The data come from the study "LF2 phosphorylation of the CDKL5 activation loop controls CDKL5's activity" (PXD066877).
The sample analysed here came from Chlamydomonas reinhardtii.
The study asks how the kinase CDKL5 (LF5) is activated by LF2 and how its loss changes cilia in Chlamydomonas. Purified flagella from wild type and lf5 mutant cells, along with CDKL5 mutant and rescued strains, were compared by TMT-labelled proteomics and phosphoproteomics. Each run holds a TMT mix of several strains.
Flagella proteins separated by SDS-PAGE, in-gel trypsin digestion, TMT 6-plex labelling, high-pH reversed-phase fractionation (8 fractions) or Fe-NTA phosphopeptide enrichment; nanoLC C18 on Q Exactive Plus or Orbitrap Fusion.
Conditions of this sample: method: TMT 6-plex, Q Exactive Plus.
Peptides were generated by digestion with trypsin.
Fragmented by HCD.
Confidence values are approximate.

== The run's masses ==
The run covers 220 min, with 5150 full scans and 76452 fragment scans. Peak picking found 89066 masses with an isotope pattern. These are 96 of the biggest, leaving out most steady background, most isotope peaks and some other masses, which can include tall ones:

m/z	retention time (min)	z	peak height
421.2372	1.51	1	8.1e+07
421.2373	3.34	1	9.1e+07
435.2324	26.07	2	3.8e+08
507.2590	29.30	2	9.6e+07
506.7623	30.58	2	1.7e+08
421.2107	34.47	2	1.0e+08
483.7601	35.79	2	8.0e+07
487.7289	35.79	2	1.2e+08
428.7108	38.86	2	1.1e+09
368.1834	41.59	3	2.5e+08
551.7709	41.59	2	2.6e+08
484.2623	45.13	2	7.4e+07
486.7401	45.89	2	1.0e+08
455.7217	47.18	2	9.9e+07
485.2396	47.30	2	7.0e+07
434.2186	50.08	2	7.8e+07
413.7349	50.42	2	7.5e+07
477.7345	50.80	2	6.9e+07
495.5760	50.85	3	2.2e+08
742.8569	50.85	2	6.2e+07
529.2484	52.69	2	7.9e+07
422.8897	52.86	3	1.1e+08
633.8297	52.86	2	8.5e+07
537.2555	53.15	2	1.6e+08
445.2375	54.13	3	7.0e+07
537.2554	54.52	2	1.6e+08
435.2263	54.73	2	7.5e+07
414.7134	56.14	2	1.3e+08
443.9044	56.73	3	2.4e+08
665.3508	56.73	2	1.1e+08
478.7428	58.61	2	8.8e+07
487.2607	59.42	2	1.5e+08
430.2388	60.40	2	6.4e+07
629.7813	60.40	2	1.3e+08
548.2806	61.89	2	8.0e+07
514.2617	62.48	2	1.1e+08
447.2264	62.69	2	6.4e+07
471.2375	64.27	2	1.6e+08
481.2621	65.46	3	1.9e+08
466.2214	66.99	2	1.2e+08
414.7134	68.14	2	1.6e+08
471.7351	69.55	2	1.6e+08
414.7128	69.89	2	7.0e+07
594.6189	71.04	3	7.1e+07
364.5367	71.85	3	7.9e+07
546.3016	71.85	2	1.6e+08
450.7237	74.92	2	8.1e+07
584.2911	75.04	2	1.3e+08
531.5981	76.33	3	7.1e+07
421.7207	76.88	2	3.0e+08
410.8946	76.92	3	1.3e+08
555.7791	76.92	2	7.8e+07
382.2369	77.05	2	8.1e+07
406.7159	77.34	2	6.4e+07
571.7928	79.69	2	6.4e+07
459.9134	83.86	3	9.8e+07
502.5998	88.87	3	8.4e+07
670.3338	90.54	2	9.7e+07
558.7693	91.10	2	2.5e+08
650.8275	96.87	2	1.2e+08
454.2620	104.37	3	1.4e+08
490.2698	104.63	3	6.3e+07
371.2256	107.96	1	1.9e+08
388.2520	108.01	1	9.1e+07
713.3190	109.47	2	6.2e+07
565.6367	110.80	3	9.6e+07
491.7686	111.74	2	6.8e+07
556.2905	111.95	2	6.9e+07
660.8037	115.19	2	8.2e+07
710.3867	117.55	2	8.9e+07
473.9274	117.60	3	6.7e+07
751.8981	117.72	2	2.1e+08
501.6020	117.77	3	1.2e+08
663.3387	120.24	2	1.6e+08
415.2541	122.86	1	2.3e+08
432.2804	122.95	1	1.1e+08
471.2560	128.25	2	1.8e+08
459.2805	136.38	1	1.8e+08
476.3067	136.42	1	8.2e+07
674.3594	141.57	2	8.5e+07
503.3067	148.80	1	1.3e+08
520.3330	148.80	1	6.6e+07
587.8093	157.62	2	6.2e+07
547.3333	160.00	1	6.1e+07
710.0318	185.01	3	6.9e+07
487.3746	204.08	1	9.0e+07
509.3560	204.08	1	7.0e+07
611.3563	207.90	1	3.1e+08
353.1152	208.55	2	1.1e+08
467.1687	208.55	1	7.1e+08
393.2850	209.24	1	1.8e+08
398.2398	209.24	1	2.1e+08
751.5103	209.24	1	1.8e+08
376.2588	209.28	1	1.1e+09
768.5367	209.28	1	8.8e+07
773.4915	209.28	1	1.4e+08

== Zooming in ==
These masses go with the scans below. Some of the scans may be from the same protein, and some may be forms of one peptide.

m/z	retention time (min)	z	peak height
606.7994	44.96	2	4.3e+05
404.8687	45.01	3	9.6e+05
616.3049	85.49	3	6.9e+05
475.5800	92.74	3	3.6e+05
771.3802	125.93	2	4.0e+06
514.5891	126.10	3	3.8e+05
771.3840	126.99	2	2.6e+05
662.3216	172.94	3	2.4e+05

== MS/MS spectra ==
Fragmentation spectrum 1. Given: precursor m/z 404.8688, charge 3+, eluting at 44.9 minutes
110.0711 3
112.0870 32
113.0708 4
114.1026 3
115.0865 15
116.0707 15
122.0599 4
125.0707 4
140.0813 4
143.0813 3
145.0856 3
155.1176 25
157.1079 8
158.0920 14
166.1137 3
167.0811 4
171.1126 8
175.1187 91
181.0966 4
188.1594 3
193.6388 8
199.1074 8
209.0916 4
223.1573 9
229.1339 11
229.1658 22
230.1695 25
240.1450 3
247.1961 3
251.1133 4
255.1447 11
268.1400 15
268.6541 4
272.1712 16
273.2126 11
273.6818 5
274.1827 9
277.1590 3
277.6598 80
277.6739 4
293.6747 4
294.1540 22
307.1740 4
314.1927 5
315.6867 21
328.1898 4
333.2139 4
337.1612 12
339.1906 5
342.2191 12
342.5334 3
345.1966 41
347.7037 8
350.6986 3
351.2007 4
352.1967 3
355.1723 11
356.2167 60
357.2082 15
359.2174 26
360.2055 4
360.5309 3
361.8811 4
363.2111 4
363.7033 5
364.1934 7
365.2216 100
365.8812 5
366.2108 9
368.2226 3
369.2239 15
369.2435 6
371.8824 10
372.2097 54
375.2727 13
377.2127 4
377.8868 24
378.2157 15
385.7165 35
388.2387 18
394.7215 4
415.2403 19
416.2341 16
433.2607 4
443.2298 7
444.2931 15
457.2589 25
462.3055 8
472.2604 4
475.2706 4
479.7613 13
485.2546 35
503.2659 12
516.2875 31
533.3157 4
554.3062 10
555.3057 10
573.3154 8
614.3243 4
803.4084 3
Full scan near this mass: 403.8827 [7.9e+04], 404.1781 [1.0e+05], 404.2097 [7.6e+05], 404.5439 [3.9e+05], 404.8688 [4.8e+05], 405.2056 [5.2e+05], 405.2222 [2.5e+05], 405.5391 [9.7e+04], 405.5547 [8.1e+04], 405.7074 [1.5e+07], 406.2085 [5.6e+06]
Suggested sequence: [TMT6plex]-DAS[Phospho]PTTRR
Confidence: very high, 99%
From: Uncharacterized protein (CHLRE_12g529700v5, A0A2K3D4Q8)
Peak assignments: 175.1187 y1 +R, 166.1137 y2^2+ +R, 533.3157 y4 +TT, 315.6867 y5^2+ +P, 345.1966 b1 +[TMT6plex]-D, 416.2341 b2 +A, 157.1079 y1-18, 158.0920 y1-17, 314.1927 y2-17, 415.2403 y3-17, 516.2875 y4-17, 307.1740 y5-17^2+, 385.7165 y7-98^2+, 485.2546 b3-98, 388.2387 a2, 372.2097 precursor-98^3+, 112.0870 imm R-17, 230.1695 intact tag

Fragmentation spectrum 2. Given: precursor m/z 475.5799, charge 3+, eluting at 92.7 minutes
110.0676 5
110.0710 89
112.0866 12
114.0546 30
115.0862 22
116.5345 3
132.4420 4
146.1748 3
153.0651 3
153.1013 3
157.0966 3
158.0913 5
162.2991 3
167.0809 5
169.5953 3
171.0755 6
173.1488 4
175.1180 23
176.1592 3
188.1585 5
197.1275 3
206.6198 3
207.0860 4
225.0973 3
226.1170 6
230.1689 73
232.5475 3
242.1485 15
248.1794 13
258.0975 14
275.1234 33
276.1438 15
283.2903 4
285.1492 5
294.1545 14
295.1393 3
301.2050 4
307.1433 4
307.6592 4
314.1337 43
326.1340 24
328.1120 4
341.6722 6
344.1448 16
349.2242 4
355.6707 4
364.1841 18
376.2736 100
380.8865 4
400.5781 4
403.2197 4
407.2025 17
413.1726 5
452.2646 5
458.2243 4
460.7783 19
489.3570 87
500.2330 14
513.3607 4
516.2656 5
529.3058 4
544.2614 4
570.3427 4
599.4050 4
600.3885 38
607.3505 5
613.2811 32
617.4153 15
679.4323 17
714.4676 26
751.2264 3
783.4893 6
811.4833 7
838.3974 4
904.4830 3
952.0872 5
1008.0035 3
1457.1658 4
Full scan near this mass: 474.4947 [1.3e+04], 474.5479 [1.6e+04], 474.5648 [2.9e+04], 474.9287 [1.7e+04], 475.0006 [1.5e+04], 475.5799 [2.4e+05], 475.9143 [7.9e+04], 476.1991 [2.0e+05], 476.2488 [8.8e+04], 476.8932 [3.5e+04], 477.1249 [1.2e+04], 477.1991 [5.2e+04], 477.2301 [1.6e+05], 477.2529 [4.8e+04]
Suggested sequence: [Acetyl]-AGVHHS[Phospho]PQLK[TMT6plex]
Confidence: very high, 99%
From: Uncharacterized protein (CHLRE_12g529700v5, A0A2K3D4Q8)
Peak assignments: 376.2736 y1 +K[TMT6plex], 489.3570 y2 +L, 617.4153 y3 +Q, 714.4676 y4 +P, 114.0546 b1 +[Acetyl]-A, 171.0755 b2 +G, 407.2025 b4 +VH, 544.2614 b5 +H, 599.4050 y3-18, 600.3885 y3-17, 349.2242 y4-17^2+, 783.4893 y5-98, 460.7783 y6-98^2+, 529.3058 y7-98^2+, 607.3505 y9-98^2+, 153.0651 b2-18, 613.2811 b6-98, 307.1433 b6-98^2+, 355.6707 b7-98^2+, 838.3974 b8-98, 242.1485 a3, 516.2656 a5, 157.0966 int GV, 226.1170 int PQ, 275.1234 int HH, 294.1545 int GVH, 110.0710 imm H, 230.1689 intact tag

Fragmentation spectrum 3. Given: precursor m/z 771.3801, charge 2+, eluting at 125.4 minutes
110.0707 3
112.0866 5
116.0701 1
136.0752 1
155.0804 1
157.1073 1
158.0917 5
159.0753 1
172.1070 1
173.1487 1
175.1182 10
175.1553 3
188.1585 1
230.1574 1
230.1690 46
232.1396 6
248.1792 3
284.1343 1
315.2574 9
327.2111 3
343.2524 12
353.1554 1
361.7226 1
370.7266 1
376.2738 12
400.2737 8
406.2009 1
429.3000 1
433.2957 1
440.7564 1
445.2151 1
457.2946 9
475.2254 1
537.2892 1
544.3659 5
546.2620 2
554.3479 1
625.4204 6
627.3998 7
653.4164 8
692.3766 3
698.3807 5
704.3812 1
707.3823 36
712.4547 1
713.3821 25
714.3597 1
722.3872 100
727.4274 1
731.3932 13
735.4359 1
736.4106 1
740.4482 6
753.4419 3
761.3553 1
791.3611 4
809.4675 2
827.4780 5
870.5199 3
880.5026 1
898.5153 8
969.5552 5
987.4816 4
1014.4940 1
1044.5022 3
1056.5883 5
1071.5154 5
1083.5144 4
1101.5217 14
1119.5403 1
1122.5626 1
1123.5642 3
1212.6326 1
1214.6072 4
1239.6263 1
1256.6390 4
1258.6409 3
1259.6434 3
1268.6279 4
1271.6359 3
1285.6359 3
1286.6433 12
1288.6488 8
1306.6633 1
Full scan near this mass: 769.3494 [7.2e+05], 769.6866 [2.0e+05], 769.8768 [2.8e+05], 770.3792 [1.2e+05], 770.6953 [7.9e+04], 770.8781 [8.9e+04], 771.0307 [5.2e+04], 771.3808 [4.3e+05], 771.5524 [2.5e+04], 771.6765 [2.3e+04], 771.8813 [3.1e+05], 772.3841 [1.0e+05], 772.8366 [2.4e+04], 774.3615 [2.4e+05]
Suggested sequence: [TMT6plex]-LGGPVSSAASSS[Phospho]GR
Confidence: low, 45%
Close rivals: [TMT6plex]-LGGPVSSAAS[Phospho]SSGR (very low, 35%); [TMT6plex]-LGGPVSSAASS[Phospho]SGR (very low, 20%)
From: Uncharacterized protein (CHLRE_12g529700v5, A0A2K3D4Q8)
Peak assignments (top candidate): 175.1182 y1 +R, 232.1396 y2 +G, 343.2524 b1 +[TMT6plex]-L, 400.2737 b2 +G, 457.2946 b3 +G, 554.3479 b4 +P, 653.4164 b5 +V, 740.4482 b6 +S, 827.4780 b7 +S, 898.5153 b8 +A, 969.5552 b9 +A, 1056.5883 b10 +S, 157.1073 y1-18, 158.0917 y1-17, 475.2254 y5-98, 546.2620 y6-98, 791.3611 y9-98, 987.4816 y11-98, 1044.5022 y12-98, 1101.5217 y13-98, 809.4675 b7-18, 880.5026 b8-18, 1212.6326 b12-98, 315.2574 a1, 429.3000 a3, 625.4204 a5, 712.4547 a6, 870.5199 a8, 722.3872 precursor-98^2+, 155.0804 int GP, 159.0753 int SA, 112.0866 imm R-17, 230.1690 intact tag

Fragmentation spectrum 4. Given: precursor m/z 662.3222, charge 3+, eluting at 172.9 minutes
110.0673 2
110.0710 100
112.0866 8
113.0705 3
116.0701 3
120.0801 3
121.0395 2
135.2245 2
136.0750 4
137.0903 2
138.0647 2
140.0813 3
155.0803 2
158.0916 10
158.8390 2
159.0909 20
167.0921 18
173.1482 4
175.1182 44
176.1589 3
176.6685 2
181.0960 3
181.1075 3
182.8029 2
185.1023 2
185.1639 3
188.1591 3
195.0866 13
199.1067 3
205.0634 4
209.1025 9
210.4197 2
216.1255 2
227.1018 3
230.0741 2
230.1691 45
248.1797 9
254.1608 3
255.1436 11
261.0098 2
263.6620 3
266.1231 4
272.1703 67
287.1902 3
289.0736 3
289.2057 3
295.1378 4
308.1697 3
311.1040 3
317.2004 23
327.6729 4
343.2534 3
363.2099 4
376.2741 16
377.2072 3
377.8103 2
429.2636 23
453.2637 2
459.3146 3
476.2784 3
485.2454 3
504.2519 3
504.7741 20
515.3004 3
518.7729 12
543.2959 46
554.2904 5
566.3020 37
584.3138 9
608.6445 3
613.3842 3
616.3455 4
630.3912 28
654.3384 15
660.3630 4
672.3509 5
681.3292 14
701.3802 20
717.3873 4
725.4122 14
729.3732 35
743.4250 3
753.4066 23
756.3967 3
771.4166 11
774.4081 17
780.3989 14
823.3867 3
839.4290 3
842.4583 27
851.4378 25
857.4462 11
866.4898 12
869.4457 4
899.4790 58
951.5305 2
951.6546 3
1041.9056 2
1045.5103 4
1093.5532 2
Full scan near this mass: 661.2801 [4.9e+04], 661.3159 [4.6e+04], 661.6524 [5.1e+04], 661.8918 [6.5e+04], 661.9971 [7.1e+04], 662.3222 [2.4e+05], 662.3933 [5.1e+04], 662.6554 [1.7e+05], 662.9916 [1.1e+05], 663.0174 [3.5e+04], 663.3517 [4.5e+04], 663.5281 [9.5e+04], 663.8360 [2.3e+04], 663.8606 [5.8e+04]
Suggested sequence: [TMT6plex]-SPEWLGHAVDGGPT[Phospho]PR
Confidence: very high, 99%
From: Uncharacterized protein (CHLRE_12g529700v5, A0A2K3D4Q8)
Peak assignments: 175.1182 y1 +R, 272.1703 y2 +P, 317.2004 b1 +[TMT6plex]-S, 543.2959 b3 +PE, 729.3732 b4 +W, 842.4583 b5 +L, 899.4790 b6 +G, 518.7729 b7^2+ +H, 554.2904 b8^2+ +A, 158.0916 y1-17, 254.1608 y2-18, 255.1436 y2-17, 566.3020 y6-98, 681.3292 y7-98, 780.3989 y8-98, 851.4378 y9-98, 1045.5103 y11-98, 289.2057 a1, 515.3004 a3, 701.3802 a4, 155.0803 int GP, 167.0921 int GH-28, 181.1075 int HA-28, 195.0866 int GH, 199.1067 int PE-28, 209.1025 int HA, 227.1018 int PE, 230.0741 int DGG, 266.1231 int GHA, 308.1697 int LGH, 110.0710 imm H, 112.0866 imm R-17, 159.0909 imm W, 230.1691 intact tag

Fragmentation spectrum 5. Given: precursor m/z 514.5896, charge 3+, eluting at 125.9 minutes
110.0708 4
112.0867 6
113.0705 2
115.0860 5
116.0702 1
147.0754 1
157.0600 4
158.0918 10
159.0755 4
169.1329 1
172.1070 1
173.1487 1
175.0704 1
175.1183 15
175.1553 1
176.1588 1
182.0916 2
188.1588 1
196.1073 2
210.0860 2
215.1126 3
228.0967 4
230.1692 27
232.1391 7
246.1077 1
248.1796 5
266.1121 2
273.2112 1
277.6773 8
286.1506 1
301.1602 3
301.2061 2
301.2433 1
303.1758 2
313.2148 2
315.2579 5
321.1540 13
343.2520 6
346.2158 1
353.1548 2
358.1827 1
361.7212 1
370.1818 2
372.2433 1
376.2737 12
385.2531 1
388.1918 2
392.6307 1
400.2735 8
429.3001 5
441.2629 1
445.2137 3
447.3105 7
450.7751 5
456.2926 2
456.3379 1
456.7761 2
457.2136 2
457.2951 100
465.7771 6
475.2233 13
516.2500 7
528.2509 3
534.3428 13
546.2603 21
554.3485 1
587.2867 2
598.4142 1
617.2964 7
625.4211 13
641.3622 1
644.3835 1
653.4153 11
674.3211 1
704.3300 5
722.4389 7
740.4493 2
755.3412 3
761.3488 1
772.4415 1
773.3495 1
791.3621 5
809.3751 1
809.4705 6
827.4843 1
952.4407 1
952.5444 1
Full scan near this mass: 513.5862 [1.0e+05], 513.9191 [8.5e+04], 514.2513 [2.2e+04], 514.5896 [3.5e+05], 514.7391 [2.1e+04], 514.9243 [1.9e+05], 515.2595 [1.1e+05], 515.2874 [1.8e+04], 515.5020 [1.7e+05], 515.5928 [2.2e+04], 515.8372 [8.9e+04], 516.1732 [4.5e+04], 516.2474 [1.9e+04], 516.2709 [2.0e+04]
Suggested sequence: [TMT6plex]-LGGPVSSAASSS[Phospho]GR
Confidence: moderate, 65%
Close rivals: [TMT6plex]-LGGPVSSAASS[Phospho]SGR (very low, 20%); [TMT6plex]-LGGPVSSAAS[Phospho]SSGR (very low, 10%)
From: Uncharacterized protein (CHLRE_12g529700v5, A0A2K3D4Q8)
Peak assignments (top candidate): 175.1183 y1 +R, 232.1391 y2 +G, 343.2520 b1 +[TMT6plex]-L, 400.2735 b2 +G, 457.2951 b3 +G, 554.3485 b4 +P, 653.4153 b5 +V, 740.4493 b6 +S, 827.4843 b7 +S, 158.0918 y1-17, 215.1126 y2-17, 301.1602 y3-98, 388.1918 y4-98, 475.2233 y5-98, 546.2603 y6-98, 617.2964 y7-98, 704.3300 y8-98, 791.3621 y9-98, 722.4389 b6-18, 809.4705 b7-18, 315.2579 a1, 429.3001 a3, 625.4211 a5, 147.0754 int SS-28, 157.0600 int SS-18, 159.0755 int SA, 175.0704 int SS, 228.0967 int SSA-18, 246.1077 int SSA, 112.0867 imm R-17, 230.1692 intact tag

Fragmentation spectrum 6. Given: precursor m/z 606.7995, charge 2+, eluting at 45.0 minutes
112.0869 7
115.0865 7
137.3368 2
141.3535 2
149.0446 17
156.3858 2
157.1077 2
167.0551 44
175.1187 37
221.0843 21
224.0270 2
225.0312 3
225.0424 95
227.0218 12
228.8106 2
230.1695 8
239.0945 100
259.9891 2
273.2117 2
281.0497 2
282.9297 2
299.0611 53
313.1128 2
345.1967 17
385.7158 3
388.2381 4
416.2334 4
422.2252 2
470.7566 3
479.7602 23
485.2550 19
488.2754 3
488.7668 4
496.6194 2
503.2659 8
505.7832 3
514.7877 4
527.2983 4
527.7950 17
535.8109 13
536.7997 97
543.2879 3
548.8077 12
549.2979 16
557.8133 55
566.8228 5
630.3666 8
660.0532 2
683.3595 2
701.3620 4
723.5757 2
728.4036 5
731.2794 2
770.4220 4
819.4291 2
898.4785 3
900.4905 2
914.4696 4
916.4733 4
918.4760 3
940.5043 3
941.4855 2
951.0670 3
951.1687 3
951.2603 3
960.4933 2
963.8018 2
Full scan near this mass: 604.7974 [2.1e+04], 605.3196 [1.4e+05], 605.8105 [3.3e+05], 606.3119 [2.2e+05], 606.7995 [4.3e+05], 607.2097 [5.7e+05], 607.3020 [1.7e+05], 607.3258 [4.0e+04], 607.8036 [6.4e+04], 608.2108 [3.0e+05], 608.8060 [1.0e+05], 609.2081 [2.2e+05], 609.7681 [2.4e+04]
Suggested sequence: [TMT6plex]-DASPTT[Phospho]RR
Confidence: low, 50%
Close rivals: [TMT6plex]-DAS[Phospho]PTTRR (low, 40%); [TMT6plex]-DASPT[Phospho]TRR (very low, 10%)
From: Uncharacterized protein (CHLRE_12g529700v5, A0A2K3D4Q8)
Peak assignments (top candidate): 175.1187 y1 +R, 345.1967 b1 +[TMT6plex]-D, 416.2334 b2 +A, 503.2659 b3 +S, 701.3620 b5 +PT, 157.1077 y1-18, 770.4220 y7-98, 385.7158 y7-98^2+, 485.2550 b3-18, 683.3595 b5-18, 940.5043 b7-98, 470.7566 b7-98^2+, 388.2381 a2, 557.8133 precursor-98^2+, 112.0869 imm R-17, 230.1695 intact tag

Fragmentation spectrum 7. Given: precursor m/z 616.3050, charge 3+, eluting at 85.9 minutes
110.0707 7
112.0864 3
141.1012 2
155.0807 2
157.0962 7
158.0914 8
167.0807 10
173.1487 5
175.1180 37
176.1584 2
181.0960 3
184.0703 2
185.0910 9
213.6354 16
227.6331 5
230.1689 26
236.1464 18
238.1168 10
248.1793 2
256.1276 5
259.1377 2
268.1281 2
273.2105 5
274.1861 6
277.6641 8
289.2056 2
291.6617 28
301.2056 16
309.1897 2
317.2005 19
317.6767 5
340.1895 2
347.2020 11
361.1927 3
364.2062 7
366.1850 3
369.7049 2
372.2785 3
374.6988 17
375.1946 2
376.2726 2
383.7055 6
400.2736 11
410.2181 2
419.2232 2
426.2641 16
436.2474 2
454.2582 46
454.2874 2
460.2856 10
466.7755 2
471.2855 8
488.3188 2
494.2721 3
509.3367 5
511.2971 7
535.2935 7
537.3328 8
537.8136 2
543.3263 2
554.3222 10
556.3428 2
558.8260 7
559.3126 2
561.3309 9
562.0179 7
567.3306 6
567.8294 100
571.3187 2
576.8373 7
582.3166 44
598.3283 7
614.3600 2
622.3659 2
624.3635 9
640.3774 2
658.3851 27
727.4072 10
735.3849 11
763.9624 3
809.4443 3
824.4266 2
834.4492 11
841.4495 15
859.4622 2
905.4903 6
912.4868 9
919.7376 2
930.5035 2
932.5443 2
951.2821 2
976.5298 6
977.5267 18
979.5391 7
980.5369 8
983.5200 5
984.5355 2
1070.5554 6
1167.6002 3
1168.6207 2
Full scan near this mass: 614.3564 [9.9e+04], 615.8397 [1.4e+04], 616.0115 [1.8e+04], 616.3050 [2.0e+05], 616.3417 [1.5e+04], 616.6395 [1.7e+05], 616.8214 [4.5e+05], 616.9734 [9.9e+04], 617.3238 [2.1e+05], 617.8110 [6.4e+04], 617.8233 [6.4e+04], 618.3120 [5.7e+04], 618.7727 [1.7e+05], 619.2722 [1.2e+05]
Suggested sequence: [TMT6plex]-SHQPSAANS[Phospho]PTLATR
Confidence: very high, 99%
From: Uncharacterized protein (CHLRE_12g529700v5, A0A2K3D4Q8)
Peak assignments: 175.1180 y1 +R, 347.2020 y3 +AT, 460.2856 y4 +L, 561.3309 y5 +T, 658.3851 y6 +P, 317.2005 b1 +[TMT6plex]-S, 454.2582 b2 +H, 227.6331 b2^2+, 582.3166 b3 +Q, 291.6617 b3^2+, 340.1895 b4^2+ +P, 383.7055 b5^2+ +S, 419.2232 b6^2+ +A, 158.0914 y1-17, 259.1377 y2-17, 543.3263 y5-18, 640.3774 y6-18, 727.4072 y7-98, 364.2062 y7-98^2+, 841.4495 y8-98, 912.4868 y9-98, 983.5200 y10-98, 1070.5554 y11-98, 1167.6002 y12-98, 436.2474 b2-18, 374.6988 b5-18^2+, 375.1946 b5-17^2+, 410.2181 b6-18^2+, 289.2056 a1, 426.2641 a2, 554.3222 a3, 157.0962 int PS-28, 167.0807 int PS-18, 185.0910 int PS, 238.1168 int PSA-18, 256.1276 int PSA, 110.0707 imm H, 112.0864 imm R-17, 230.1689 intact tag

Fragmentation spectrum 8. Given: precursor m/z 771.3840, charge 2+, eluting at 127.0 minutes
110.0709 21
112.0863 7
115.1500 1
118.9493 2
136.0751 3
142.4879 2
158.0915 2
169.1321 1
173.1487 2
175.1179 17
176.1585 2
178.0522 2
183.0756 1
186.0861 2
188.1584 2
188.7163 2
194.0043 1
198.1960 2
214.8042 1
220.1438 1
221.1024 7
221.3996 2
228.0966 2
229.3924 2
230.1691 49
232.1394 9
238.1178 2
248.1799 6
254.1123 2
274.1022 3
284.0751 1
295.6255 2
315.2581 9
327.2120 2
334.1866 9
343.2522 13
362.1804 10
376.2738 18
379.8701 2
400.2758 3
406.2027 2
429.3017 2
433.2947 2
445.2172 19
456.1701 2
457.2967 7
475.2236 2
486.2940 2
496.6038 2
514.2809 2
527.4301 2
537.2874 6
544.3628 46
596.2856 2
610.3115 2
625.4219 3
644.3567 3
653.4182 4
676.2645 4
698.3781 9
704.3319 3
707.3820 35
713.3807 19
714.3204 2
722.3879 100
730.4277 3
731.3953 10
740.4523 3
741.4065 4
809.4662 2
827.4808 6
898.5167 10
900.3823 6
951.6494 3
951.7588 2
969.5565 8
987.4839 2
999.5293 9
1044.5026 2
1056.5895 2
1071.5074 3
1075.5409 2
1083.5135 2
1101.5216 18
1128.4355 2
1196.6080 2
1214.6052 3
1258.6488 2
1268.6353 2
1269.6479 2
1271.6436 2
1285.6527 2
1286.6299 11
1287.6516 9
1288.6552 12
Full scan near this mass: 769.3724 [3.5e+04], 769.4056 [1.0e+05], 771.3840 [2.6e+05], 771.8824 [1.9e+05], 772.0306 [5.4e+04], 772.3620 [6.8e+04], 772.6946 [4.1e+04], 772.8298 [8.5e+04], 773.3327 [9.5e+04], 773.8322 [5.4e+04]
Suggested sequence: [TMT6plex]-LGGPVSSAASSS[Phospho]GR
Confidence: low, 40%
Close rivals: [TMT6plex]-LGGPVSSAAS[Phospho]SSGR (very low, 35%); [TMT6plex]-LGGPVSSAASS[Phospho]SGR (very low, 25%)
From: Uncharacterized protein (CHLRE_12g529700v5, A0A2K3D4Q8)
Peak assignments (top candidate): 175.1179 y1 +R, 232.1394 y2 +G, 343.2522 b1 +[TMT6plex]-L, 400.2758 b2 +G, 457.2967 b3 +G, 653.4182 b5 +PV, 740.4523 b6 +S, 827.4808 b7 +S, 898.5167 b8 +A, 969.5565 b9 +A, 1056.5895 b10 +S, 158.0915 y1-17, 475.2236 y5-98, 704.3319 y8-98, 987.4839 y11-98, 1044.5026 y12-98, 1101.5216 y13-98, 809.4662 b7-18, 1269.6479 b13-98, 315.2581 a1, 429.3017 a3, 625.4219 a5, 722.3879 precursor-98^2+, 112.0863 imm R-17, 230.1691 intact tag

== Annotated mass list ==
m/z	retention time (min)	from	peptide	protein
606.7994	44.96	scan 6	[TMT6plex]-DASPTT[Phospho]RR (site uncertain)	Uncharacterized protein (A0A2K3D4Q8)
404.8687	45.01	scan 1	[TMT6plex]-DAS[Phospho]PTTRR	Uncharacterized protein (A0A2K3D4Q8)
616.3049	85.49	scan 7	[TMT6plex]-SHQPSAANS[Phospho]PTLATR	Uncharacterized protein (A0A2K3D4Q8)
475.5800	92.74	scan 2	[Acetyl]-AGVHHS[Phospho]PQLK[TMT6plex]	Uncharacterized protein (A0A2K3D4Q8)
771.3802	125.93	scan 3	[TMT6plex]-LGGPVSSAASSS[Phospho]GR (site uncertain)	Uncharacterized protein (A0A2K3D4Q8)
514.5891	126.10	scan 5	[TMT6plex]-LGGPVSSAASSS[Phospho]GR (site uncertain)	Uncharacterized protein (A0A2K3D4Q8)
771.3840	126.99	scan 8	[TMT6plex]-LGGPVSSAASSS[Phospho]GR (site uncertain)	Uncharacterized protein (A0A2K3D4Q8)
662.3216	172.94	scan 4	[TMT6plex]-SPEWLGHAVDGGPT[Phospho]PR	Uncharacterized protein (A0A2K3D4Q8)

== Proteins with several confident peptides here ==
- Scans 1, 2, 3, 4, 5, 6, 7 and 8: 5 peptides of Uncharacterized protein (CHLRE_12g529700v5, A0A2K3D4Q8). These scans cover residues 2-11, 52-67, 498-505, 670-683 and 939-953 of its 962 residues.